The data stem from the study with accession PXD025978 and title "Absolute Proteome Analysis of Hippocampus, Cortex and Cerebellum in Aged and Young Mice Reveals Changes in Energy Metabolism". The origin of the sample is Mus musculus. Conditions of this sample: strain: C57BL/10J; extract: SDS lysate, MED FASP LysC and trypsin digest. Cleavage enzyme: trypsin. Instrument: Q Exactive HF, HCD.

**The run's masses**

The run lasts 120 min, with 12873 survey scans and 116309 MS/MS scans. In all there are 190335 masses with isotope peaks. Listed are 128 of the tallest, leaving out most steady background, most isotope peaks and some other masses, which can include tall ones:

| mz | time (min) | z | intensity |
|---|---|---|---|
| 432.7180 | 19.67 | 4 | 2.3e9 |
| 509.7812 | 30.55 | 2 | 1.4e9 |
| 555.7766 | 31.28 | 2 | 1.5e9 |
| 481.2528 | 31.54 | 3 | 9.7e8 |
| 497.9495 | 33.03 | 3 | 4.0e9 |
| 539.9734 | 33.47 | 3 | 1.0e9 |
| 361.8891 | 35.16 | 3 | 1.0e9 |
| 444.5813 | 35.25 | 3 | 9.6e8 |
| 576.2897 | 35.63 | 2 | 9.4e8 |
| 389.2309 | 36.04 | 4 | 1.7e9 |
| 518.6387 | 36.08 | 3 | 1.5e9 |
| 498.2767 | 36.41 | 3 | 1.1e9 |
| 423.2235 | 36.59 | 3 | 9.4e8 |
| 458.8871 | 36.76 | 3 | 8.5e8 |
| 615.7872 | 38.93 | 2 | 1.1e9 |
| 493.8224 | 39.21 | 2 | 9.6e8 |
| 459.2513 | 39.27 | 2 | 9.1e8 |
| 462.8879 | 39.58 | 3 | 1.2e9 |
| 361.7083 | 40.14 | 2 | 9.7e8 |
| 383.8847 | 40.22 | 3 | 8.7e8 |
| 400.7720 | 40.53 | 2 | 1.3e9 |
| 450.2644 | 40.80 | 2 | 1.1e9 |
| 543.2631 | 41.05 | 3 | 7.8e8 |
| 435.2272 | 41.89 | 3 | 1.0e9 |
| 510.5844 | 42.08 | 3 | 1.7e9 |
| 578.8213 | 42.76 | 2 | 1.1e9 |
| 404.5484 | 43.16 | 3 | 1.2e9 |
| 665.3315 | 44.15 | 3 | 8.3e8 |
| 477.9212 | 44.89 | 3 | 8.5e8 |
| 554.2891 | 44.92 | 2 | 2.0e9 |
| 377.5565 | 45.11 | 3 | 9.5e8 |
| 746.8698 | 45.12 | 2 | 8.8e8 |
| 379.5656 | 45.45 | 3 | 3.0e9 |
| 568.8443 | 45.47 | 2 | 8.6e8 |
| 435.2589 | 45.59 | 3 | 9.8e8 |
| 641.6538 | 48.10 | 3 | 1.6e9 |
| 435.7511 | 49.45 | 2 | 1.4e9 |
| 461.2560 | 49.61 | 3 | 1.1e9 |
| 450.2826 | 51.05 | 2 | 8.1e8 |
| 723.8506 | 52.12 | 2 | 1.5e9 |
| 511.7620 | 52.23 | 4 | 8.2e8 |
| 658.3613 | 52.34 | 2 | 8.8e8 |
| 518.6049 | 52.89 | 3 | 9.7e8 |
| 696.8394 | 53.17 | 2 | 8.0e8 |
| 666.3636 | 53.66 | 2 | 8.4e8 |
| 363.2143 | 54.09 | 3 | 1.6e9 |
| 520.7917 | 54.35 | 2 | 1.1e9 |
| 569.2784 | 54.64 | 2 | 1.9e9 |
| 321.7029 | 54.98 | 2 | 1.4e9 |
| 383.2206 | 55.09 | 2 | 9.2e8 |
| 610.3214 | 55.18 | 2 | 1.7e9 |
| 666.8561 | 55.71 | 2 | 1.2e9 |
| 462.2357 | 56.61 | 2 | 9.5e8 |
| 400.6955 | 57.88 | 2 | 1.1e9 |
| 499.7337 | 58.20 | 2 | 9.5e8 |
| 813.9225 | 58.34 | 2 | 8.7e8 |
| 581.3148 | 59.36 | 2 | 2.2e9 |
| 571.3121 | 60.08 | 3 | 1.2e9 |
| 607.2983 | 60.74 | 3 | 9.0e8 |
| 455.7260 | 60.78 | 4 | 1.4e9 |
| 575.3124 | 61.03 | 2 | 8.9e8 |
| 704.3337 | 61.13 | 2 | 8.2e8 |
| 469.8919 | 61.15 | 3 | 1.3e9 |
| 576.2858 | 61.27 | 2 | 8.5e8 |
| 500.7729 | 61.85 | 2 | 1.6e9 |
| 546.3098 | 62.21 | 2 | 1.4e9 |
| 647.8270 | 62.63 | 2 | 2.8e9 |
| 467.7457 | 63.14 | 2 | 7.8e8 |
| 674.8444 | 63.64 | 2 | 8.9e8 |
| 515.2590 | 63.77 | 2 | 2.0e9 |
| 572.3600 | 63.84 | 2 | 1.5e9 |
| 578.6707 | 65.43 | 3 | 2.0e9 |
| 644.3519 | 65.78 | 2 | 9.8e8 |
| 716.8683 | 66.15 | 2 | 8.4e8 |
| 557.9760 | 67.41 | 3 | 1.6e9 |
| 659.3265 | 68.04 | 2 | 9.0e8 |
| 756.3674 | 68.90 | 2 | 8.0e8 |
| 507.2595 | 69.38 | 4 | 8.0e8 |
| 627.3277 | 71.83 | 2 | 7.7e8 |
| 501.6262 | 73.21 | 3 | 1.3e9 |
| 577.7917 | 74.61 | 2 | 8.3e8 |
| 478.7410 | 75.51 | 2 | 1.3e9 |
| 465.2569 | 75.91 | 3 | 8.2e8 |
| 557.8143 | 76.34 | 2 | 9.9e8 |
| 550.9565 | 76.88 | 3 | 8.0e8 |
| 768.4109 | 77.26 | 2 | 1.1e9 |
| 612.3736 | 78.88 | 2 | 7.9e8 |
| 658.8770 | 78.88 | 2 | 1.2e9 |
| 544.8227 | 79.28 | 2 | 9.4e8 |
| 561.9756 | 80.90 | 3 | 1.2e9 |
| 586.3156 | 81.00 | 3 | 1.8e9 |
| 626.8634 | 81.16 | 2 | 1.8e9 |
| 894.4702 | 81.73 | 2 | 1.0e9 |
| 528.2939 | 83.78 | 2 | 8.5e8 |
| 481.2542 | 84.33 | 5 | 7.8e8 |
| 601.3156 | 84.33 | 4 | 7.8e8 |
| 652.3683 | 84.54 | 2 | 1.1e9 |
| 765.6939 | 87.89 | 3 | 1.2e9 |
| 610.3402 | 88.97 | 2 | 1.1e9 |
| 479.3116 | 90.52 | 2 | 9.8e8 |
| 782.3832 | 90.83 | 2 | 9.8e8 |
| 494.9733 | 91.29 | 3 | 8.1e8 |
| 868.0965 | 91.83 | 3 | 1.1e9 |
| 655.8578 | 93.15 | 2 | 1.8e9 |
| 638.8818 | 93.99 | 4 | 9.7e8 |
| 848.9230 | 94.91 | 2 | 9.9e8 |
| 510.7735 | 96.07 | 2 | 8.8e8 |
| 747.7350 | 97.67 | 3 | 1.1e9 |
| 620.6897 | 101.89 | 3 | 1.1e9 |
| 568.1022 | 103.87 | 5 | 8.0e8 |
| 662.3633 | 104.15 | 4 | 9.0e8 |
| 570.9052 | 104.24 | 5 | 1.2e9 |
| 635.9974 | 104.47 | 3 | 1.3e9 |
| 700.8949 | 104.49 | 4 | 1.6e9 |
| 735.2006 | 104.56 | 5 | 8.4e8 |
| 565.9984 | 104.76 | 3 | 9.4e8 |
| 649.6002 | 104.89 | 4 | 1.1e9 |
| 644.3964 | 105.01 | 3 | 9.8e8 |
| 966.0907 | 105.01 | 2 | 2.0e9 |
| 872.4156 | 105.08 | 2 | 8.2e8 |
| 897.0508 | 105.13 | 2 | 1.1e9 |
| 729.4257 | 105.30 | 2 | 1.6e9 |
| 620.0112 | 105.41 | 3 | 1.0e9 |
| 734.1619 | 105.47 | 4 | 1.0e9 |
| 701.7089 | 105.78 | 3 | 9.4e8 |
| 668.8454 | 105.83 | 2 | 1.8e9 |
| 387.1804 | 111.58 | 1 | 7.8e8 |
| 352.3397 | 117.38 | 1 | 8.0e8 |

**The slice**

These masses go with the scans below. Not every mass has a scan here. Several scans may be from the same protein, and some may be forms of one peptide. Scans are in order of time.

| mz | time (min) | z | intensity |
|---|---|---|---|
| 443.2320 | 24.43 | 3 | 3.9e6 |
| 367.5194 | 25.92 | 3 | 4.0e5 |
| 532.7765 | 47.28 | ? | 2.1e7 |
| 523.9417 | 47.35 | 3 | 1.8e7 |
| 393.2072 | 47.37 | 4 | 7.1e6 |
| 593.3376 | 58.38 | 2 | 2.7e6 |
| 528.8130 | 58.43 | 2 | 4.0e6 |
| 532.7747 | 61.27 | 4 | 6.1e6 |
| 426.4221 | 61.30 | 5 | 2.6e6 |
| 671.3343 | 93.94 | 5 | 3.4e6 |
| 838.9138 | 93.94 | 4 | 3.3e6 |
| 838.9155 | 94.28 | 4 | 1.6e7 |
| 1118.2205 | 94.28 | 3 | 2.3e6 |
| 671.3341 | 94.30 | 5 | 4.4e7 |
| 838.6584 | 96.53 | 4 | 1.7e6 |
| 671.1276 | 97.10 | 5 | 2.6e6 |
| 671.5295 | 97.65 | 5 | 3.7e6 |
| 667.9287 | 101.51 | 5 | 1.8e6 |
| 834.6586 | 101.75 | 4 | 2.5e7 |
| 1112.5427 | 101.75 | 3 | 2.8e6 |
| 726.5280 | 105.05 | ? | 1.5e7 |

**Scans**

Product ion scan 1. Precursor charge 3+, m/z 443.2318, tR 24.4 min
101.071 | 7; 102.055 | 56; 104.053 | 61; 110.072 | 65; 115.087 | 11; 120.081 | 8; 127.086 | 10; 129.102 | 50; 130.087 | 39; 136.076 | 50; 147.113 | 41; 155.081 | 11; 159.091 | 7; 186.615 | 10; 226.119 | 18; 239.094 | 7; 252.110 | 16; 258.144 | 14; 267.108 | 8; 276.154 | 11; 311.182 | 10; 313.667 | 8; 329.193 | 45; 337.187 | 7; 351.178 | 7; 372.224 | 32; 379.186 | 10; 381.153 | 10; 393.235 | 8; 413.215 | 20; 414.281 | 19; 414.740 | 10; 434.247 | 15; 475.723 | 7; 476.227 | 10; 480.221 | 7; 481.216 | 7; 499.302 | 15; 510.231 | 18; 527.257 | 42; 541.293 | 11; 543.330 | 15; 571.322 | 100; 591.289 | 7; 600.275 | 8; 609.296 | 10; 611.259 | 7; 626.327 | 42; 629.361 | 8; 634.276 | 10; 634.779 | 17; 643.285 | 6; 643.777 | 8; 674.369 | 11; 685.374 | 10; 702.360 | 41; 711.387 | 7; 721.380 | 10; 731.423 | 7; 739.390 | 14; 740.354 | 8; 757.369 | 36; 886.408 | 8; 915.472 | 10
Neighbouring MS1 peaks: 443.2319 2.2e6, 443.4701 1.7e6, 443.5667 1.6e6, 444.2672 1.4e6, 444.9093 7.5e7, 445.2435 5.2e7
Peak assignments: [(147.113, "y1"), (276.154, "y2"), (413.215, "y3"), (527.257, "y4"), (626.327, "y5"), (313.667, "y5²⁺"), (757.369, "y6"), (379.186, "y6²⁺"), (886.408, "y7"), (329.193, "b3"), (571.322, "b5"), (702.360, "b6"), (915.472, "b8"), (591.289, "b10²⁺"), (129.102, "y1-H2O"), (130.087, "y1-NH3"), (258.144, "y2-H2O"), (510.231, "y4-NH3"), (609.296, "y5-NH3"), (311.182, "b3-H2O"), (674.369, "a6"), (252.110, "internal NH"), (267.108, "internal HE"), (351.178, "internal VNH"), (381.153, "internal NHE"), (480.221, "internal VNHE"), (102.055, "imm E"), (104.053, "imm M"), (110.072, "imm H")]
Proposed sequence: RATLEMVNHEK
ID confidence: 0.99

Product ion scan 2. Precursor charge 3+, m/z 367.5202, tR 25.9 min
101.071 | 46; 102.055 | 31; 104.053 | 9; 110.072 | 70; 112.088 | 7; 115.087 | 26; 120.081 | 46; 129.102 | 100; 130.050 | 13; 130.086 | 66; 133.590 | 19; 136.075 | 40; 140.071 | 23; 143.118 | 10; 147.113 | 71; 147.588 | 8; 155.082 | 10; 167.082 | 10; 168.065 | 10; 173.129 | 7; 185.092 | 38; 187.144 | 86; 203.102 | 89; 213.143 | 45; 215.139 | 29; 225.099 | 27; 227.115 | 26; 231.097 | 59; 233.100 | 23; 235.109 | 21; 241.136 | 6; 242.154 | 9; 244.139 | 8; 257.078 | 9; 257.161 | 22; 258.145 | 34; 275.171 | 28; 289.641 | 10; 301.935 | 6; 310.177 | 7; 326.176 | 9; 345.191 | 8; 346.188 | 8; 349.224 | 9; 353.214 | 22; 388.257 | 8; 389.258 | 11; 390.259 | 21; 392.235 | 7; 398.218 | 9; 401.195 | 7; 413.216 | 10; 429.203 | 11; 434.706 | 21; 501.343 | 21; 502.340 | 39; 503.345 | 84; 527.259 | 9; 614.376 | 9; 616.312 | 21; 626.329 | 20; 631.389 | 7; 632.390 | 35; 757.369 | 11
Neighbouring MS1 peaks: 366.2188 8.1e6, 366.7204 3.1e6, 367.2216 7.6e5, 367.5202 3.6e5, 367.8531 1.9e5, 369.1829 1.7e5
Relative to scan 1, this peptide measures about 227.13 Da lighter. Recurring here: scan 1's y1, y3, y4, y5 and y6.
Peak assignments: [(147.113, "y1"), (413.216, "y3"), (527.259, "y4"), (626.329, "y5"), (757.369, "y6"), (215.139, "b2"), (129.102, "y1-H2O"), (130.086, "y1-NH3"), (258.145, "y2-H2O"), (434.706, "y7-H2O²⁺"), (187.144, "a2"), (102.055, "imm E"), (104.053, "imm M"), (110.072, "imm H")]
Proposed sequence: TLEMVNHEK
ID confidence: 0.99

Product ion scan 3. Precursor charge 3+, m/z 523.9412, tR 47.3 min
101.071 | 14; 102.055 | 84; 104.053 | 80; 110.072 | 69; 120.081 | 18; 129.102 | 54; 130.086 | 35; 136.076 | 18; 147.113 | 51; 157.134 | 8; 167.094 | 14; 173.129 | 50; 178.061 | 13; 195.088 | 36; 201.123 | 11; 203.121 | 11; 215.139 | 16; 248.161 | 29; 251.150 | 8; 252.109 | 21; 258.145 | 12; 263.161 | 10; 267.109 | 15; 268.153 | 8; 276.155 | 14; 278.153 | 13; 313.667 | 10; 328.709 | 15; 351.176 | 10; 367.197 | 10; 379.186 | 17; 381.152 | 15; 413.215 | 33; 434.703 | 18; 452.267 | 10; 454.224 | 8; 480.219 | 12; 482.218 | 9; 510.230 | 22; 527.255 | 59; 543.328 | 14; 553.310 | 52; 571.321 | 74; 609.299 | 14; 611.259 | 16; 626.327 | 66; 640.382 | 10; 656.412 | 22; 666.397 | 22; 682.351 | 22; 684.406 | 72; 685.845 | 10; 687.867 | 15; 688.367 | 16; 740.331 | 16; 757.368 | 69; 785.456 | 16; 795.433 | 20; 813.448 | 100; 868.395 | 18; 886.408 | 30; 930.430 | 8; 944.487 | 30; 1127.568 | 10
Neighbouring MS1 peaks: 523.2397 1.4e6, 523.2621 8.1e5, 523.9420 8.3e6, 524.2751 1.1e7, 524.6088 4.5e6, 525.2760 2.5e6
Relative to scan 1, the neutral mass is about 242.13 Da heavier. Recurring here: scan 1's y2, y3, y4, y5, y5²⁺, y6, y6²⁺ and y7. Shifted by that mass: scan 1's b3 to 571.321 (b5 here), b5 to 813.448 (b7 here), b6 to 944.487 (b8 here).
Peak assignments: [(147.113, "y1"), (276.155, "y2"), (413.215, "y3"), (527.255, "y4"), (626.327, "y5"), (313.667, "y5²⁺"), (757.368, "y6"), (379.186, "y6²⁺"), (886.408, "y7"), (571.321, "b5"), (684.406, "b6"), (813.448, "b7"), (944.487, "b8"), (129.102, "y1-H2O"), (130.086, "y1-NH3"), (258.145, "y2-H2O"), (510.230, "y4-NH3"), (609.299, "y5-NH3"), (868.395, "y7-H2O"), (434.703, "y7-H2O²⁺"), (452.267, "b4-H2O"), (553.310, "b5-H2O"), (666.397, "b6-H2O"), (795.433, "b7-H2O"), (102.055, "a1"), (215.139, "a2"), (543.328, "a5"), (656.412, "a6"), (785.456, "a7"), (252.109, "internal NH"), (267.109, "internal HE"), (351.176, "internal VNH"), (381.152, "internal NHE"), (480.219, "internal VNHE"), (482.218, "internal MVNH"), (104.053, "imm M"), (110.072, "imm H")]
Proposed sequence: ELRATLEMVNHEK
ID confidence: 0.99

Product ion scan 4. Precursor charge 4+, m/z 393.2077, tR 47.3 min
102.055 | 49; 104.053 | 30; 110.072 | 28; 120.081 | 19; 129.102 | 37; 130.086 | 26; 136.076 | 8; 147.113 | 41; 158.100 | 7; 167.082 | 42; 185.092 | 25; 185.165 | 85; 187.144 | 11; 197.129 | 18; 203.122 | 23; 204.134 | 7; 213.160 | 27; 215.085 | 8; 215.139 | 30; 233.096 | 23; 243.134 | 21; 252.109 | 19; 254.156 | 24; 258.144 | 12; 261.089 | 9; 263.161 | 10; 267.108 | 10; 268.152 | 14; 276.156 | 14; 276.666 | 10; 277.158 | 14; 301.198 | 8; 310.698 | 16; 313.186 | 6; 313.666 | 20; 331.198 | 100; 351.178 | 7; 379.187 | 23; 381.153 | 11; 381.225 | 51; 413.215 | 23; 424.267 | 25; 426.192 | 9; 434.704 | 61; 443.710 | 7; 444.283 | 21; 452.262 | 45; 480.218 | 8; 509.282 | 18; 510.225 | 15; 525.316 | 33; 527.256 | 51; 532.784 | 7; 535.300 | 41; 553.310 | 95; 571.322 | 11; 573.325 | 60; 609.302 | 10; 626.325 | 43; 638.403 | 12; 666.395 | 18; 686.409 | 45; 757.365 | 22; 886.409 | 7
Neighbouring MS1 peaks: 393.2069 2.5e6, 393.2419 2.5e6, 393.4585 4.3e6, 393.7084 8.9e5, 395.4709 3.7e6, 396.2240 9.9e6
The same neutral mass as scan 3, at another charge and at about the same time. Recurring here: that scan's y2, y3, y4, y5, y5²⁺, y6, y6²⁺ and y7.
Peak assignments: [(147.113, "y1"), (276.156, "y2"), (413.215, "y3"), (527.256, "y4"), (626.325, "y5"), (313.666, "y5²⁺"), (757.365, "y6"), (379.187, "y6²⁺"), (886.409, "y7"), (443.710, "y7²⁺"), (243.134, "b2"), (571.322, "b5"), (129.102, "y1-H2O"), (130.086, "y1-NH3"), (258.144, "y2-H2O"), (510.225, "y4-NH3"), (609.302, "y5-NH3"), (434.704, "y7-H2O²⁺"), (381.225, "b3-H2O"), (452.262, "b4-H2O"), (553.310, "b5-H2O"), (277.158, "b5-H2O²⁺"), (666.395, "b6-H2O"), (102.055, "a1"), (215.139, "a2"), (233.096, "internal EM-CO"), (252.109, "internal NH"), (261.089, "internal EM"), (267.108, "internal HE"), (351.178, "internal VNH"), (381.153, "internal NHE"), (480.218, "internal VNHE"), (104.053, "imm M"), (110.072, "imm H")]
Proposed sequence: ELRATLEMVNHEK
ID confidence: 0.99

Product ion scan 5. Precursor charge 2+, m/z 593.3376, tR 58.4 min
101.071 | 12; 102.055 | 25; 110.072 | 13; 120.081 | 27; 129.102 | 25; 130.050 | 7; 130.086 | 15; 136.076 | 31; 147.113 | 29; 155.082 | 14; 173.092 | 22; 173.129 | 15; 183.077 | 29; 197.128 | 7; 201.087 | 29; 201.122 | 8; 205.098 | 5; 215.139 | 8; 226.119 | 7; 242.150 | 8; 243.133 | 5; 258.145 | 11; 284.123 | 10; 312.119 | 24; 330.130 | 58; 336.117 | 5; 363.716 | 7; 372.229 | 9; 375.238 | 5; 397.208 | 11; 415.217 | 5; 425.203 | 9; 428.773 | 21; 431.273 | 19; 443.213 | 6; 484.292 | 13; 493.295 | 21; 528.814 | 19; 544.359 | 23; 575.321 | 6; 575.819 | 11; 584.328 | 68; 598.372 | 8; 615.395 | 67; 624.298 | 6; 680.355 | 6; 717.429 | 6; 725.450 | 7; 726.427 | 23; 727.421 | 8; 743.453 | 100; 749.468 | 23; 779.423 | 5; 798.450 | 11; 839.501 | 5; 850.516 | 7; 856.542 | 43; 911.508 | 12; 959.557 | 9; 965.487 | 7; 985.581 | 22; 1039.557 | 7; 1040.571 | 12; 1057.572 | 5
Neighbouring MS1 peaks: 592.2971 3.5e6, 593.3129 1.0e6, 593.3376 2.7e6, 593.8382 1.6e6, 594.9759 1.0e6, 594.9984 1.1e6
Peak assignments: [(147.113, "y1"), (431.273, "y3"), (544.359, "y4"), (615.395, "y5"), (743.453, "y6"), (372.229, "y6²⁺"), (856.542, "y7"), (428.773, "y7²⁺"), (985.581, "y8"), (493.295, "y8²⁺"), (528.814, "y9²⁺"), (201.087, "b2"), (330.130, "b3"), (443.213, "b4"), (1039.557, "b9"), (129.102, "y1-H2O"), (130.086, "y1-NH3"), (258.145, "y2-NH3"), (598.372, "y5-NH3"), (726.427, "y6-NH3"), (363.716, "y6-NH3²⁺"), (484.292, "y8-H2O²⁺"), (183.077, "b2-H2O"), (312.119, "b3-H2O"), (425.203, "b4-H2O"), (624.298, "b6-H2O"), (102.055, "a1"), (173.092, "a2"), (415.217, "a4"), (584.328, "precursor-H2O²⁺"), (215.139, "internal EI-CO"), (242.150, "internal IQ"), (243.133, "internal EI"), (101.071, "imm Q")]
Proposed sequence: EAEIQALRQK
ID confidence: 0.99

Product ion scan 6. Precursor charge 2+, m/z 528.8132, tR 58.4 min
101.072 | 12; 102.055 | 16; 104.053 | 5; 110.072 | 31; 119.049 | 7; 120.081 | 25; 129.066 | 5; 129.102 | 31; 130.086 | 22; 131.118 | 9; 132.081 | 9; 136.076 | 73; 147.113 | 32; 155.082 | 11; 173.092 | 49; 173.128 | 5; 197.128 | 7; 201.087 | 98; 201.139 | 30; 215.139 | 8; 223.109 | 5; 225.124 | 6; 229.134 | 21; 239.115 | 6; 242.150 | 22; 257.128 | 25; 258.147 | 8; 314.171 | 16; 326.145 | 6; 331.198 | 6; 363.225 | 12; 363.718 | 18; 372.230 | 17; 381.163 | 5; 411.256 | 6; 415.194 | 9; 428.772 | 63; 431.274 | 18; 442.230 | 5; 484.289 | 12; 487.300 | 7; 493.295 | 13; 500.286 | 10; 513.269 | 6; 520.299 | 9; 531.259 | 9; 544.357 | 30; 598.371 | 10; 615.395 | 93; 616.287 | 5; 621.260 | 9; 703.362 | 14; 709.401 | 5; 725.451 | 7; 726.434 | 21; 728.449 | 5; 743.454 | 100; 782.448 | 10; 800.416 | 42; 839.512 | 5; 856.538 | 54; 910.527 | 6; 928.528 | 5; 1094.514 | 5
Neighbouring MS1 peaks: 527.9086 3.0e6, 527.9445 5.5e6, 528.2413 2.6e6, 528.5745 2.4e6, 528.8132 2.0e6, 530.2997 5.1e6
Relative to scan 5, the neutral mass is about 129.05 Da lighter. Shared peaks include that scan's y3, y4, y5, y6, y6²⁺, y7, y7²⁺ and y8²⁺. Shifted by that mass: scan 5's b3 to 201.087 (b2 here), b4 to 314.171 (b3 here).
Peak assignments: [(147.113, "y1"), (431.274, "y3"), (544.357, "y4"), (615.395, "y5"), (743.454, "y6"), (372.230, "y6²⁺"), (856.538, "y7"), (428.772, "y7²⁺"), (493.295, "y8²⁺"), (201.087, "b2"), (314.171, "b3"), (442.230, "b4"), (513.269, "b5"), (782.448, "b7"), (129.102, "y1-H2O"), (130.086, "y1-NH3"), (258.147, "y2-NH3"), (598.371, "y5-NH3"), (363.718, "y6-NH3²⁺"), (839.512, "y7-NH3"), (484.289, "y8-H2O²⁺"), (173.092, "a2"), (520.299, "precursor-NH3²⁺"), (242.150, "internal IQ"), (101.072, "imm Q"), (102.055, "imm E")]
Proposed sequence: AEIQALRQK
ID confidence: 0.99

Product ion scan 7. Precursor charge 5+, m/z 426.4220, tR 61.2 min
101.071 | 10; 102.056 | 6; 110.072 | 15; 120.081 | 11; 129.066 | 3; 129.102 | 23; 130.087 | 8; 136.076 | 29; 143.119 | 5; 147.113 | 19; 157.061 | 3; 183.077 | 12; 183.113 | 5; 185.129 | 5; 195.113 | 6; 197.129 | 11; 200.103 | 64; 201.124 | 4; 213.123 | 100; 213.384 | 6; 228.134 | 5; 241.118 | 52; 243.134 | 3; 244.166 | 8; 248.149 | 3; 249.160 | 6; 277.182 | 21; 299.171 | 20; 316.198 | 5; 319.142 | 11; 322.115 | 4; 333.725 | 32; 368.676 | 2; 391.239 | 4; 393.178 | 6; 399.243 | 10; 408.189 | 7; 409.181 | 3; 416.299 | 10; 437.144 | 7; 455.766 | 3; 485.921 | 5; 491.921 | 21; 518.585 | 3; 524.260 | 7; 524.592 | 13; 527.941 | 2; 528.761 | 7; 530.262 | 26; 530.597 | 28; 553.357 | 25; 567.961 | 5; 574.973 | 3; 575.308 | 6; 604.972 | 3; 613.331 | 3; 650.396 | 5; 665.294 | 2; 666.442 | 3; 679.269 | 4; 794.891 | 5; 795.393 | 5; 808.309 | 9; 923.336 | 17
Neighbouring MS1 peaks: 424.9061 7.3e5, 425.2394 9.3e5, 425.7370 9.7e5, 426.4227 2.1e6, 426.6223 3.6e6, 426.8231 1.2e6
Peak assignments: [(147.113, "y1"), (416.299, "y3"), (553.357, "y4"), (277.182, "y4²⁺"), (666.442, "y5"), (333.725, "y5²⁺"), (391.239, "y6²⁺"), (491.921, "y12³⁺"), (794.891, "y13²⁺"), (530.262, "y13³⁺"), (567.961, "y14³⁺"), (200.103, "b2"), (299.171, "b3"), (129.102, "y1-H2O"), (130.087, "y1-NH3"), (183.077, "b2-NH3"), (322.115, "internal SD[Dehydrated]H"), (437.144, "internal DSD[Dehydrated]H"), (101.071, "imm Q"), (102.056, "imm E"), (110.072, "imm H"), (530.597, "y13³⁺ isotope"), (795.393, "y13²⁺ isotope")]
Proposed sequence: AQVQLDSD[Dehydrated]HLEEDIHRLK
ID confidence: 0.30
Lower-ranked matches: AQVQLD[Dehydrated]SDHLEEDIHRLK [0.30]; AQVQLDS[Dehydrated]DHLEEDIHRLK [0.10]; AQVQLDSDHLE[Dehydrated]EDIHRLK [0.10]
The doubt is over which residue is modified.

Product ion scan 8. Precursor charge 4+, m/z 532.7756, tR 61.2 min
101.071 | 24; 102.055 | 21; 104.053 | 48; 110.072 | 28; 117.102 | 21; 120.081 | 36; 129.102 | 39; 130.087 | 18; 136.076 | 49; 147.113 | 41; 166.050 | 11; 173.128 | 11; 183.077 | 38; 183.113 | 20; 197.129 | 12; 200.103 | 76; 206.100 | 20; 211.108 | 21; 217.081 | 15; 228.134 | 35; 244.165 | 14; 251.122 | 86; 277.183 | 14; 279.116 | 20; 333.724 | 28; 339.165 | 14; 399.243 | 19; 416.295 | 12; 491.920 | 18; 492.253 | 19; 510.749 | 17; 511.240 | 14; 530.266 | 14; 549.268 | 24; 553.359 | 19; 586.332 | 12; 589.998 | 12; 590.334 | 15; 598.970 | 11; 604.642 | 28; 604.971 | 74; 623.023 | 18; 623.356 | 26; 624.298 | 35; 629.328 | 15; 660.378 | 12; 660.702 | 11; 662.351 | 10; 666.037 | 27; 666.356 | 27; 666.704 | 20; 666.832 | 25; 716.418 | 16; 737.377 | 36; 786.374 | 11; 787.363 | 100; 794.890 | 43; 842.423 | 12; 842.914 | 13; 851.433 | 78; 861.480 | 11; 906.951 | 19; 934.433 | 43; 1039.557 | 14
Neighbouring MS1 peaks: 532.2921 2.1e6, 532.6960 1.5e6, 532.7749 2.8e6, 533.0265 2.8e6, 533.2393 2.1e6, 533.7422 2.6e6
Peak assignments: [(147.113, "y1"), (416.295, "y3"), (553.359, "y4"), (277.183, "y4²⁺"), (333.724, "y5²⁺"), (1039.557, "y8"), (737.377, "y12²⁺"), (491.920, "y12³⁺"), (794.890, "y13²⁺"), (530.266, "y13³⁺"), (851.433, "y14²⁺"), (200.103, "b2"), (129.102, "y1-H2O"), (130.087, "y1-NH3"), (786.374, "y13-NH3²⁺"), (842.423, "y14-H2O²⁺"), (842.914, "y14-NH3²⁺"), (906.951, "y15-NH3²⁺"), (183.077, "b2-NH3"), (101.071, "imm Q"), (102.055, "imm E"), (110.072, "imm H"), (492.253, "y12³⁺ isotope")]
Proposed sequence: AQVQLDSD[Dehydrated]HLEEDIHRLK
ID confidence: 0.55
Lower-ranked matches: AQVQLDS[Dehydrated]DHLEEDIHRLK [0.20]; AQVQLDSDHLEED[Dehydrated]IHRLK [0.10]
The doubt is over which residue is modified.

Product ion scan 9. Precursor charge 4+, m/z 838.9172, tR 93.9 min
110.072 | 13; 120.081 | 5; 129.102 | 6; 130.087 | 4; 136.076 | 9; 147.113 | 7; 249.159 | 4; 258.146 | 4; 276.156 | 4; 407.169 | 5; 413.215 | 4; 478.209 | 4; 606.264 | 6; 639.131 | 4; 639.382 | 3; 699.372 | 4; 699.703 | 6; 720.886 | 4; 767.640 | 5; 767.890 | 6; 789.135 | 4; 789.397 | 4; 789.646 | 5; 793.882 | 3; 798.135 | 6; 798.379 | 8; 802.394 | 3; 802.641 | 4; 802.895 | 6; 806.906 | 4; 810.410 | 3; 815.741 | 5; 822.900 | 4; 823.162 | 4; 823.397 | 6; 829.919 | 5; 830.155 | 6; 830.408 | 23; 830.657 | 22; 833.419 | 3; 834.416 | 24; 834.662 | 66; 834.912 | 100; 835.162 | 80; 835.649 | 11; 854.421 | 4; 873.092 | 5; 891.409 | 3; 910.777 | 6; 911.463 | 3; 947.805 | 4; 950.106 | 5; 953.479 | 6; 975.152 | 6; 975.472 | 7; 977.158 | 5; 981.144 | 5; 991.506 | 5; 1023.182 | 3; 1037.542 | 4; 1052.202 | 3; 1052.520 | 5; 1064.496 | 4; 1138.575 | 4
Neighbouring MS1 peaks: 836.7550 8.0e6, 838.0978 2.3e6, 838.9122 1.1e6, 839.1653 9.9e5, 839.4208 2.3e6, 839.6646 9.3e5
Against scan 3, the neutral mass is about 1782.84 Da heavier. Recurring here: scan 3's y1, y2 and y3.
Peak assignments: [(147.113, "y1"), (276.156, "y2"), (413.215, "y3"), (720.886, "y12²⁺"), (699.372, "y17³⁺"), (815.741, "y20³⁺"), (873.092, "y22³⁺"), (910.777, "y23³⁺"), (953.479, "y24³⁺"), (977.158, "y25³⁺"), (806.906, "y28⁴⁺"), (129.102, "y1-H2O"), (130.087, "y1-NH3"), (258.146, "y2-H2O"), (407.169, "b4-NH3"), (478.209, "b5-NH3"), (606.264, "b6-NH3"), (891.409, "b9-NH3"), (834.416, "precursor-H2O⁴⁺"), (834.662, "precursor-NH3⁴⁺"), (110.072, "imm H"), (136.076, "imm Y"), (699.703, "y17³⁺ isotope"), (834.912, "precursor-NH3⁴⁺ isotope"), (835.162, "precursor-NH3⁴⁺ 2nd isotope")]
Proposed sequence: QASHAQLGDAYDQEIRELRATLEMVNHEK
ID confidence: 0.90

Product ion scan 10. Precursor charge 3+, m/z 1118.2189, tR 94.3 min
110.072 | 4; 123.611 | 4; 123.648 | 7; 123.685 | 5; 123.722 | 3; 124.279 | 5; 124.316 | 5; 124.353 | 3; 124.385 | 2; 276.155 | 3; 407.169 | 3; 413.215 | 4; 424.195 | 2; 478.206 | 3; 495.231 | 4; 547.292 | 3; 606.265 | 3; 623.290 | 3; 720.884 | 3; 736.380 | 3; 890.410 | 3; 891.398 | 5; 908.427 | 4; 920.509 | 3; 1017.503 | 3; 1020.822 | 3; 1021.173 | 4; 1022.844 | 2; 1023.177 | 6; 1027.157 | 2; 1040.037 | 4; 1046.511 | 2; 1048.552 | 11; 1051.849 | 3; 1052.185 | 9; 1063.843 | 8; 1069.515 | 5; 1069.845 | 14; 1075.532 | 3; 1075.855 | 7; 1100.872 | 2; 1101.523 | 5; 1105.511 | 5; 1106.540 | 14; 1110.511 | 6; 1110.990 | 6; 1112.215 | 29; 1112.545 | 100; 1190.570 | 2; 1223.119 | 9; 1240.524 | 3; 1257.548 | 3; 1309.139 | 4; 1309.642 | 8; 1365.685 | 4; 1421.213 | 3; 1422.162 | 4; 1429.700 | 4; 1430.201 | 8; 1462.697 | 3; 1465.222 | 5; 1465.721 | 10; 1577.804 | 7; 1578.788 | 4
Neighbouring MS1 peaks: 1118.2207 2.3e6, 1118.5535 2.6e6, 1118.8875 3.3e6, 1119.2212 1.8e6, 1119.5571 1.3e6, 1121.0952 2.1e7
The same neutral mass as scan 9, in a different charge state and at about the same time. Recurring here: that scan's y2, y3 and y12²⁺.
Peak assignments: [(276.155, "y2"), (413.215, "y3"), (720.884, "y12²⁺"), (1048.552, "y17²⁺"), (1223.119, "y20²⁺"), (1309.139, "y22²⁺"), (1365.685, "y23²⁺"), (1429.700, "y24²⁺"), (1465.222, "y25²⁺"), (1022.844, "y26³⁺"), (1051.849, "y27³⁺"), (1075.532, "y28³⁺"), (424.195, "b4"), (495.231, "b5"), (623.290, "b6"), (736.380, "b7"), (908.427, "b9"), (1257.548, "b12"), (1040.037, "y17-NH3²⁺"), (1421.213, "y24-NH3²⁺"), (407.169, "b4-NH3"), (478.206, "b5-NH3"), (606.265, "b6-NH3"), (890.410, "b9-H2O"), (891.398, "b9-NH3"), (1240.524, "b12-NH3"), (1112.215, "precursor-H2O³⁺"), (1112.545, "precursor-NH3³⁺"), (110.072, "imm H"), (1023.177, "y26³⁺ isotope"), (1052.185, "y27³⁺ isotope"), (1309.642, "y22²⁺ isotope"), (1430.201, "y24²⁺ isotope"), (1465.721, "y25²⁺ isotope")]
Proposed sequence: QASHAQLGDAYDQEIRELRATLEMVNHEK
ID confidence: 0.90

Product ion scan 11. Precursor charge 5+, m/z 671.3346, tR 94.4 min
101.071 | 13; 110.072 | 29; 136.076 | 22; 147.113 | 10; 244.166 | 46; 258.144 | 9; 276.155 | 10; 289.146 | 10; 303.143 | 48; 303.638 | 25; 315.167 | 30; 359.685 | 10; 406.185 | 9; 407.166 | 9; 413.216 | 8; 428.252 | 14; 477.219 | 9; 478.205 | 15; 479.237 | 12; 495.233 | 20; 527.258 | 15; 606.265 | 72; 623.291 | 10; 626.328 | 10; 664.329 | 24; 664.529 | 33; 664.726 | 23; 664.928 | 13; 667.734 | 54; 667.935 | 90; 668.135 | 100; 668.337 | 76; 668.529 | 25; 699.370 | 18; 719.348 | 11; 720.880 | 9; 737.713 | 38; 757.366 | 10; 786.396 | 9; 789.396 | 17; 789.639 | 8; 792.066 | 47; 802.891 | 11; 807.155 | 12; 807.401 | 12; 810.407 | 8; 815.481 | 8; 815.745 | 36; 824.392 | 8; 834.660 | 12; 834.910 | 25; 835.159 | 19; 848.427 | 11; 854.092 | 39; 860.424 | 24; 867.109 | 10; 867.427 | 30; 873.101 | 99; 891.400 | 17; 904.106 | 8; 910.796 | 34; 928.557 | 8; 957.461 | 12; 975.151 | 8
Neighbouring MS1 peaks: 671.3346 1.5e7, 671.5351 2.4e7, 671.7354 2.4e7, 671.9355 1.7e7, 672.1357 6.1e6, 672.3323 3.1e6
Same neutral mass as scan 10, at another charge and at about the same time. The peaks in common include that scan's b5, b6, y2, y3 and y12²⁺.
Peak assignments: [(147.113, "y1"), (276.155, "y2"), (413.216, "y3"), (527.258, "y4"), (626.328, "y5"), (757.366, "y6"), (720.880, "y12²⁺"), (699.370, "y17³⁺"), (737.713, "y18³⁺"), (792.066, "y19³⁺"), (815.745, "y20³⁺"), (854.092, "y21³⁺"), (873.101, "y22³⁺"), (910.796, "y23³⁺"), (495.233, "b5"), (623.291, "b6"), (258.144, "y2-H2O"), (406.185, "b4-H2O"), (407.166, "b4-NH3"), (477.219, "b5-H2O"), (478.205, "b5-NH3"), (606.265, "b6-NH3"), (303.143, "b6-H2O²⁺"), (303.638, "b6-NH3²⁺"), (719.348, "b7-NH3"), (359.685, "b7-H2O²⁺"), (891.400, "b9-NH3"), (101.071, "a1"), (667.734, "precursor-H2O⁵⁺"), (667.935, "precursor-NH3⁵⁺"), (110.072, "imm H"), (136.076, "imm Y"), (668.135, "precursor-NH3⁵⁺ isotope"), (668.337, "precursor-NH3⁵⁺ 2nd isotope")]
Proposed sequence: QASHAQLGDAYDQEIRELRATLEMVNHEK
ID confidence: 0.99

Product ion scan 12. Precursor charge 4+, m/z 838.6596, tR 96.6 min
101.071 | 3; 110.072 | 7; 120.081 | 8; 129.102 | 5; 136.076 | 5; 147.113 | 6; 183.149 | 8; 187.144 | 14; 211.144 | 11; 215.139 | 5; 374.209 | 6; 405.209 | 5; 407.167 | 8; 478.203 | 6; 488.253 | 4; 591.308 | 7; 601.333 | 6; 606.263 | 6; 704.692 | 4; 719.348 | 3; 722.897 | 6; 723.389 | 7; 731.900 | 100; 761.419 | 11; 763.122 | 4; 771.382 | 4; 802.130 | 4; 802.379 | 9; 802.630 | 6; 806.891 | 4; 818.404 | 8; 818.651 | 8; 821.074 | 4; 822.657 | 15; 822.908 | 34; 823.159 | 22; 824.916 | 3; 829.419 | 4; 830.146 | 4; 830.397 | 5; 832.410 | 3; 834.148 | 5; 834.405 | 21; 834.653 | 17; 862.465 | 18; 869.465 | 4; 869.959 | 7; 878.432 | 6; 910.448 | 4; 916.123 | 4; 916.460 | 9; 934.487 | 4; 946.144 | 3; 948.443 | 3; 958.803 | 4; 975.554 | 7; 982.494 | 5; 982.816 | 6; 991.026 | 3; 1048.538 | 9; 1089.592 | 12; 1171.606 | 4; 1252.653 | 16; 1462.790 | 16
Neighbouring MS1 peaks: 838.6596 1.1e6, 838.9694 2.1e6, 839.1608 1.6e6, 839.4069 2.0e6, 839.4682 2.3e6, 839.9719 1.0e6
Peak assignments: [(147.113, "y1"), (704.692, "y17³⁺"), (821.074, "y20³⁺"), (878.432, "y22³⁺"), (916.123, "y23³⁺"), (958.803, "y24³⁺"), (982.494, "y25³⁺"), (771.382, "y26⁴⁺"), (407.167, "b4"), (478.203, "b5"), (606.263, "b6"), (719.348, "b7"), (948.443, "b17²⁺"), (129.102, "y1-H2O"), (862.465, "y14-H2O²⁺"), (822.657, "precursor-CH4SO⁴⁺"), (834.148, "precursor-H2O⁴⁺"), (834.405, "precursor-NH3⁴⁺"), (101.071, "imm Q"), (110.072, "imm H"), (136.076, "imm Y"), (822.908, "precursor-CH4SO⁴⁺ isotope"), (823.159, "precursor-CH4SO⁴⁺ 2nd isotope"), (834.653, "precursor-NH3⁴⁺ isotope"), (916.460, "y23³⁺ isotope")]
Proposed sequence: [Gln->pyro-Glu]-QASHAQLGDAYDQEIRELRATLEM[Oxidation]VNHEK
ID confidence: 0.90
Likely also present: TIPLYNLTGLSVSNGK, charge 2, m/z 838.97; its peaks: b2 215.139, y4 405.209, y6 591.308, y8 761.419, y10 975.554, y11 1089.592, y12 1252.653, y14 1462.790

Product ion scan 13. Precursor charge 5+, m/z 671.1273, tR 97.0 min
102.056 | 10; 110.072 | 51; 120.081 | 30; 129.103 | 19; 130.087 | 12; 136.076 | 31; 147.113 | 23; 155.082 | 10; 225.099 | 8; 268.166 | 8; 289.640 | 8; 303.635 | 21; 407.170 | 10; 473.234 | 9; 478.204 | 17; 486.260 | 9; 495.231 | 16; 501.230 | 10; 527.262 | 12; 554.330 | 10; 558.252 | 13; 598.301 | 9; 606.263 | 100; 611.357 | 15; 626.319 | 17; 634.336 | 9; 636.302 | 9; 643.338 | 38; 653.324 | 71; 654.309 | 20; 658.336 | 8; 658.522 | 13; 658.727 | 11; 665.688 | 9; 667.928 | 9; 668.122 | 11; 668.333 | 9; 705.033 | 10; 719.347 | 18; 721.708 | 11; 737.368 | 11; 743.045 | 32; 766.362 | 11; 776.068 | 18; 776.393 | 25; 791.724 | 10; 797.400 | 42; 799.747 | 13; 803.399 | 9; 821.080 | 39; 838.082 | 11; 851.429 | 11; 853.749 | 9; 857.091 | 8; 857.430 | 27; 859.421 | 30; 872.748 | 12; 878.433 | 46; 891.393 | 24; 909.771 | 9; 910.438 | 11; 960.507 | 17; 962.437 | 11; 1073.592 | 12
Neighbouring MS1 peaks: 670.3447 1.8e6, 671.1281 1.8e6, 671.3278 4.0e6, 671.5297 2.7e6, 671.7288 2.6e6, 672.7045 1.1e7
The same neutral mass as scan 12, in a different charge state and at about the same time. Shared peaks include scan 12's b4, b5, b6, b7, y1, y20³⁺ and y22³⁺.
Peak assignments: [(147.113, "y1"), (527.262, "y4"), (626.319, "y5"), (486.260, "y12³⁺"), (743.045, "y18³⁺"), (797.400, "y19³⁺"), (821.080, "y20³⁺"), (859.421, "y21³⁺"), (878.433, "y22³⁺"), (407.170, "b4"), (478.204, "b5"), (606.263, "b6"), (303.635, "b6²⁺"), (719.347, "b7"), (891.393, "b9"), (962.437, "b10"), (129.103, "y1-H2O"), (130.087, "y1-NH3"), (155.082, "a2"), (225.099, "internal SH"), (102.056, "imm E"), (110.072, "imm H"), (136.076, "imm Y")]
Proposed sequence: [Gln->pyro-Glu]-QASHAQLGDAYDQEIRELRATLEM[Oxidation]VNHEK
ID confidence: 0.90

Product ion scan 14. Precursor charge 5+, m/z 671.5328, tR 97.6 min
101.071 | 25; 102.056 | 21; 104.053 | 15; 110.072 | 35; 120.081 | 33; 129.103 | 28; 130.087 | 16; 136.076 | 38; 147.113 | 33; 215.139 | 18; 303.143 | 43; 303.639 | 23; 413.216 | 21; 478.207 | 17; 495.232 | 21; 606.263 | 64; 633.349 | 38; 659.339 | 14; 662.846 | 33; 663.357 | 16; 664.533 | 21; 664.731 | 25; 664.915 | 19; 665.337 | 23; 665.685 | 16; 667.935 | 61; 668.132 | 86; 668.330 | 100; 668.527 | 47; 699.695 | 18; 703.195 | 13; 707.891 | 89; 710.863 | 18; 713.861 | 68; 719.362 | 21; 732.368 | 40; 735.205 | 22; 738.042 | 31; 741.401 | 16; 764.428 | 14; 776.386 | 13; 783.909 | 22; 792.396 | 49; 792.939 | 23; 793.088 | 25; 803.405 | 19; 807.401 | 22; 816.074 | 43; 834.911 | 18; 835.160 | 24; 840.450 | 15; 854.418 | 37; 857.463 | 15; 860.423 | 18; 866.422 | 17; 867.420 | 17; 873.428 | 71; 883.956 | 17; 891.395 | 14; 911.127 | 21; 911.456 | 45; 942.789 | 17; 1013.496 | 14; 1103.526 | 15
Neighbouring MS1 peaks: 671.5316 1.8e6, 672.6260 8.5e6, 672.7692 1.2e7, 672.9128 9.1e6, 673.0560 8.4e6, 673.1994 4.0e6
Peak assignments: [(147.113, "y1"), (413.216, "y3"), (495.232, "b5"), (1013.496, "b18²⁺"), (942.789, "b25³⁺"), (129.103, "y1-H2O"), (130.087, "y1-NH3"), (478.207, "b5-NH3"), (606.263, "b6-NH3"), (303.143, "b6-H2O²⁺"), (303.639, "b6-NH3²⁺"), (891.395, "b9-NH3"), (101.071, "a1"), (667.935, "precursor-NH3⁵⁺"), (102.056, "imm E"), (104.053, "imm M"), (110.072, "imm H"), (136.076, "imm Y"), (668.132, "precursor-NH3⁵⁺ isotope"), (668.330, "precursor-NH3⁵⁺ 2nd isotope"), (668.527, "precursor-NH3⁵⁺ 3rd isotope")]
Proposed sequence: QASHAQLGDAYDQEIRELRATLEMVNHEK picked at isotope +1
ID confidence: 0.35
Lower-ranked matches: QASHAQLGDAYDQEIRELRATLEMVN[Deamidated]HEK [0.20]
Deamidation and a 13C precursor both add about 1 Da.

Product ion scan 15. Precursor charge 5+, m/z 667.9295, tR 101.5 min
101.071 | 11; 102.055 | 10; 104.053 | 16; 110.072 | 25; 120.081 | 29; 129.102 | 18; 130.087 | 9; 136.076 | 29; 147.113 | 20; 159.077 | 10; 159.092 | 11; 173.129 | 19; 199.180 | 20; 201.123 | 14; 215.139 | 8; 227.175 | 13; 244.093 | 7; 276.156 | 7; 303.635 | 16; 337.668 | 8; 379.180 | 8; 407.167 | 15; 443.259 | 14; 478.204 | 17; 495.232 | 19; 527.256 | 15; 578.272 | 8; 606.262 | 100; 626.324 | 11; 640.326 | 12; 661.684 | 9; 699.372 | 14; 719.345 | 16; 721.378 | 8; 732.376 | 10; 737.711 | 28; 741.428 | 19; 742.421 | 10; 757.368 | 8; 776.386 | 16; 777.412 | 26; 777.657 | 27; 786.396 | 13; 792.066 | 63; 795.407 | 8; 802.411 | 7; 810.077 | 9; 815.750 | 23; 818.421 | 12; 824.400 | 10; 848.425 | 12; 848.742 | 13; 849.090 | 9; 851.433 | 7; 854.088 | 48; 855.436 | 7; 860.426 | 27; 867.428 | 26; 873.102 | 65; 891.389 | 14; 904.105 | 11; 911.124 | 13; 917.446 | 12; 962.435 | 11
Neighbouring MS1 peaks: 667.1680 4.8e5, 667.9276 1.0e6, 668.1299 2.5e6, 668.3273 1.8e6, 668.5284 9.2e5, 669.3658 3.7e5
Relative to scan 13, this peptide measures about 15.99 Da lighter. The peaks in common include that scan's b6, b6²⁺, b7, b9, b10, y1, y4 and y5. Shifted by that mass, divided by the ion's charge: that scan's y18³⁺ to 737.711, y19³⁺ to 792.066, y20³⁺ to 815.750, y21³⁺ to 854.088, y22³⁺ to 873.102.
Peak assignments: [(147.113, "y1"), (276.156, "y2"), (527.256, "y4"), (626.324, "y5"), (757.368, "y6"), (379.180, "y6²⁺"), (699.372, "y17³⁺"), (737.711, "y18³⁺"), (792.066, "y19³⁺"), (815.750, "y20³⁺"), (854.088, "y21³⁺"), (873.102, "y22³⁺"), (407.167, "b4"), (478.204, "b5"), (606.262, "b6"), (303.635, "b6²⁺"), (719.345, "b7"), (891.389, "b9"), (962.435, "b10"), (860.426, "b23³⁺"), (904.105, "b24³⁺"), (129.102, "y1-H2O"), (130.087, "y1-NH3"), (578.272, "a6"), (159.077, "internal AS"), (215.139, "internal TL"), (244.093, "internal DQ"), (101.071, "imm Q"), (102.055, "imm E"), (104.053, "imm M"), (110.072, "imm H"), (136.076, "imm Y")]
Proposed sequence: [Gln->pyro-Glu]-QASHAQLGDAYDQEIRELRATLEMVNHEK
ID confidence: 0.99

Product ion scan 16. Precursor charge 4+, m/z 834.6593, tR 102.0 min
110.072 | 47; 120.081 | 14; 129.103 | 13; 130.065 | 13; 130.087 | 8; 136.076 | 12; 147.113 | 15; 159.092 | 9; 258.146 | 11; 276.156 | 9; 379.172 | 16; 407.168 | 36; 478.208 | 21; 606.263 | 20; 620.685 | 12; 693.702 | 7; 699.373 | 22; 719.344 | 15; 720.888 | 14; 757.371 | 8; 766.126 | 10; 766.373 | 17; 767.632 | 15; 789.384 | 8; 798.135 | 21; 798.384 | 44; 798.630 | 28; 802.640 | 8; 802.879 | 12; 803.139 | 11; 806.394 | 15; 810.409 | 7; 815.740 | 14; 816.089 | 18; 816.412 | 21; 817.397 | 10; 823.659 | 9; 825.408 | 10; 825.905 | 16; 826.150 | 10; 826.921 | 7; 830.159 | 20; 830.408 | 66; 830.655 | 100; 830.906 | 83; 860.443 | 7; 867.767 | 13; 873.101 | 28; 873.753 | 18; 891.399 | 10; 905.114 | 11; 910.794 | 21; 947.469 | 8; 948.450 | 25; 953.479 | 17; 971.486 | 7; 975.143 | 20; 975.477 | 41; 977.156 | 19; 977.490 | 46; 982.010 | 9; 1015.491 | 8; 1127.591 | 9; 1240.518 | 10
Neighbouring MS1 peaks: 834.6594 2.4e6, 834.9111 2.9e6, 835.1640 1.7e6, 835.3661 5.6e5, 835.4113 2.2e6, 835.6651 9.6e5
Same neutral mass as scan 15, in a different charge state. The peaks in common include scan 15's b7, b9, y1, y2, y6, y17³⁺, y20³⁺ and y22³⁺.
Peak assignments: [(147.113, "y1"), (276.156, "y2"), (757.371, "y6"), (720.888, "y12²⁺"), (699.373, "y17³⁺"), (815.740, "y20³⁺"), (873.101, "y22³⁺"), (910.794, "y23³⁺"), (953.479, "y24³⁺"), (977.156, "y25³⁺"), (407.168, "b4"), (478.208, "b5"), (606.263, "b6"), (719.344, "b7"), (891.399, "b9"), (1240.518, "b12"), (817.397, "b22³⁺"), (975.143, "b26³⁺"), (129.103, "y1-H2O"), (130.087, "y1-NH3"), (258.146, "y2-H2O"), (379.172, "a4"), (830.159, "precursor-H2O⁴⁺"), (830.408, "precursor-NH3⁴⁺"), (110.072, "imm H"), (136.076, "imm Y"), (830.655, "precursor-NH3⁴⁺ isotope"), (830.906, "precursor-NH3⁴⁺ 2nd isotope"), (975.477, "b26³⁺ isotope"), (977.490, "y25³⁺ isotope")]
Proposed sequence: [Gln->pyro-Glu]-QASHAQLGDAYDQEIRELRATLEMVNHEK
ID confidence: 0.90

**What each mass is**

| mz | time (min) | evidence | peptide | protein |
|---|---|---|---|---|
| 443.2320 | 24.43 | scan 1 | RATLEMVNHEK | Nefm |
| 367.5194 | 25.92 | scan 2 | TLEMVNHEK | Nefm |
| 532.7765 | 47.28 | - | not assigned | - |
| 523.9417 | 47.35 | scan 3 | ELRATLEMVNHEK | Nefm |
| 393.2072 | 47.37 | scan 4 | ELRATLEMVNHEK | Nefm |
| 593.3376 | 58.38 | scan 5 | EAEIQALRQK | Nefm |
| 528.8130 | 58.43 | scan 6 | AEIQALRQK | Nefm |
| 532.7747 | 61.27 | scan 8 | AQVQLDSD[Dehydrated]HLEEDIHRLK (uncertain) | Nefm, if the peptide is right |
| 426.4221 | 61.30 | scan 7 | AQVQLDSD[Dehydrated]HLEEDIHRLK (site uncertain) | Nefm |
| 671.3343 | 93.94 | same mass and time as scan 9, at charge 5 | QASHAQLGDAYDQEIRELRATLEMVNHEK | Nefm |
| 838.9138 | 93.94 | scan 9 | QASHAQLGDAYDQEIRELRATLEMVNHEK | Nefm |
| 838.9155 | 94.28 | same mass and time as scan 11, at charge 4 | QASHAQLGDAYDQEIRELRATLEMVNHEK | Nefm |
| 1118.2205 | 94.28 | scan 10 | QASHAQLGDAYDQEIRELRATLEMVNHEK | Nefm |
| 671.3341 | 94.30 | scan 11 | QASHAQLGDAYDQEIRELRATLEMVNHEK | Nefm |
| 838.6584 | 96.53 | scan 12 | [Gln->pyro-Glu]-QASHAQLGDAYDQEIRELRATLEM[Oxidation]VNHEK | Nefm |
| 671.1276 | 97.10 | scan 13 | [Gln->pyro-Glu]-QASHAQLGDAYDQEIRELRATLEM[Oxidation]VNHEK | Nefm |
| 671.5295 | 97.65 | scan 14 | QASHAQLGDAYDQEIRELRATLEMVNHEK picked at isotope +1 (only a guess) | Nefm, if the peptide is right |
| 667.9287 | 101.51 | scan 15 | [Gln->pyro-Glu]-QASHAQLGDAYDQEIRELRATLEMVNHEK | Nefm |
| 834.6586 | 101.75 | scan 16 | [Gln->pyro-Glu]-QASHAQLGDAYDQEIRELRATLEMVNHEK | Nefm |
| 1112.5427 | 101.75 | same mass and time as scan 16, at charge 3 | [Gln->pyro-Glu]-QASHAQLGDAYDQEIRELRATLEMVNHEK | Nefm |
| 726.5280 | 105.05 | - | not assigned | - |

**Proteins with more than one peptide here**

- Scans 1, 2, 3, 4, 5, 6, 7, 9, 10, 11, 12, 13, 15 and 16: 7 peptides of Neurofilament medium polypeptide (Nefm, P08553). These scans cover residues 128-184 of its 848 residues. Scans 8 and 14 may belong here too.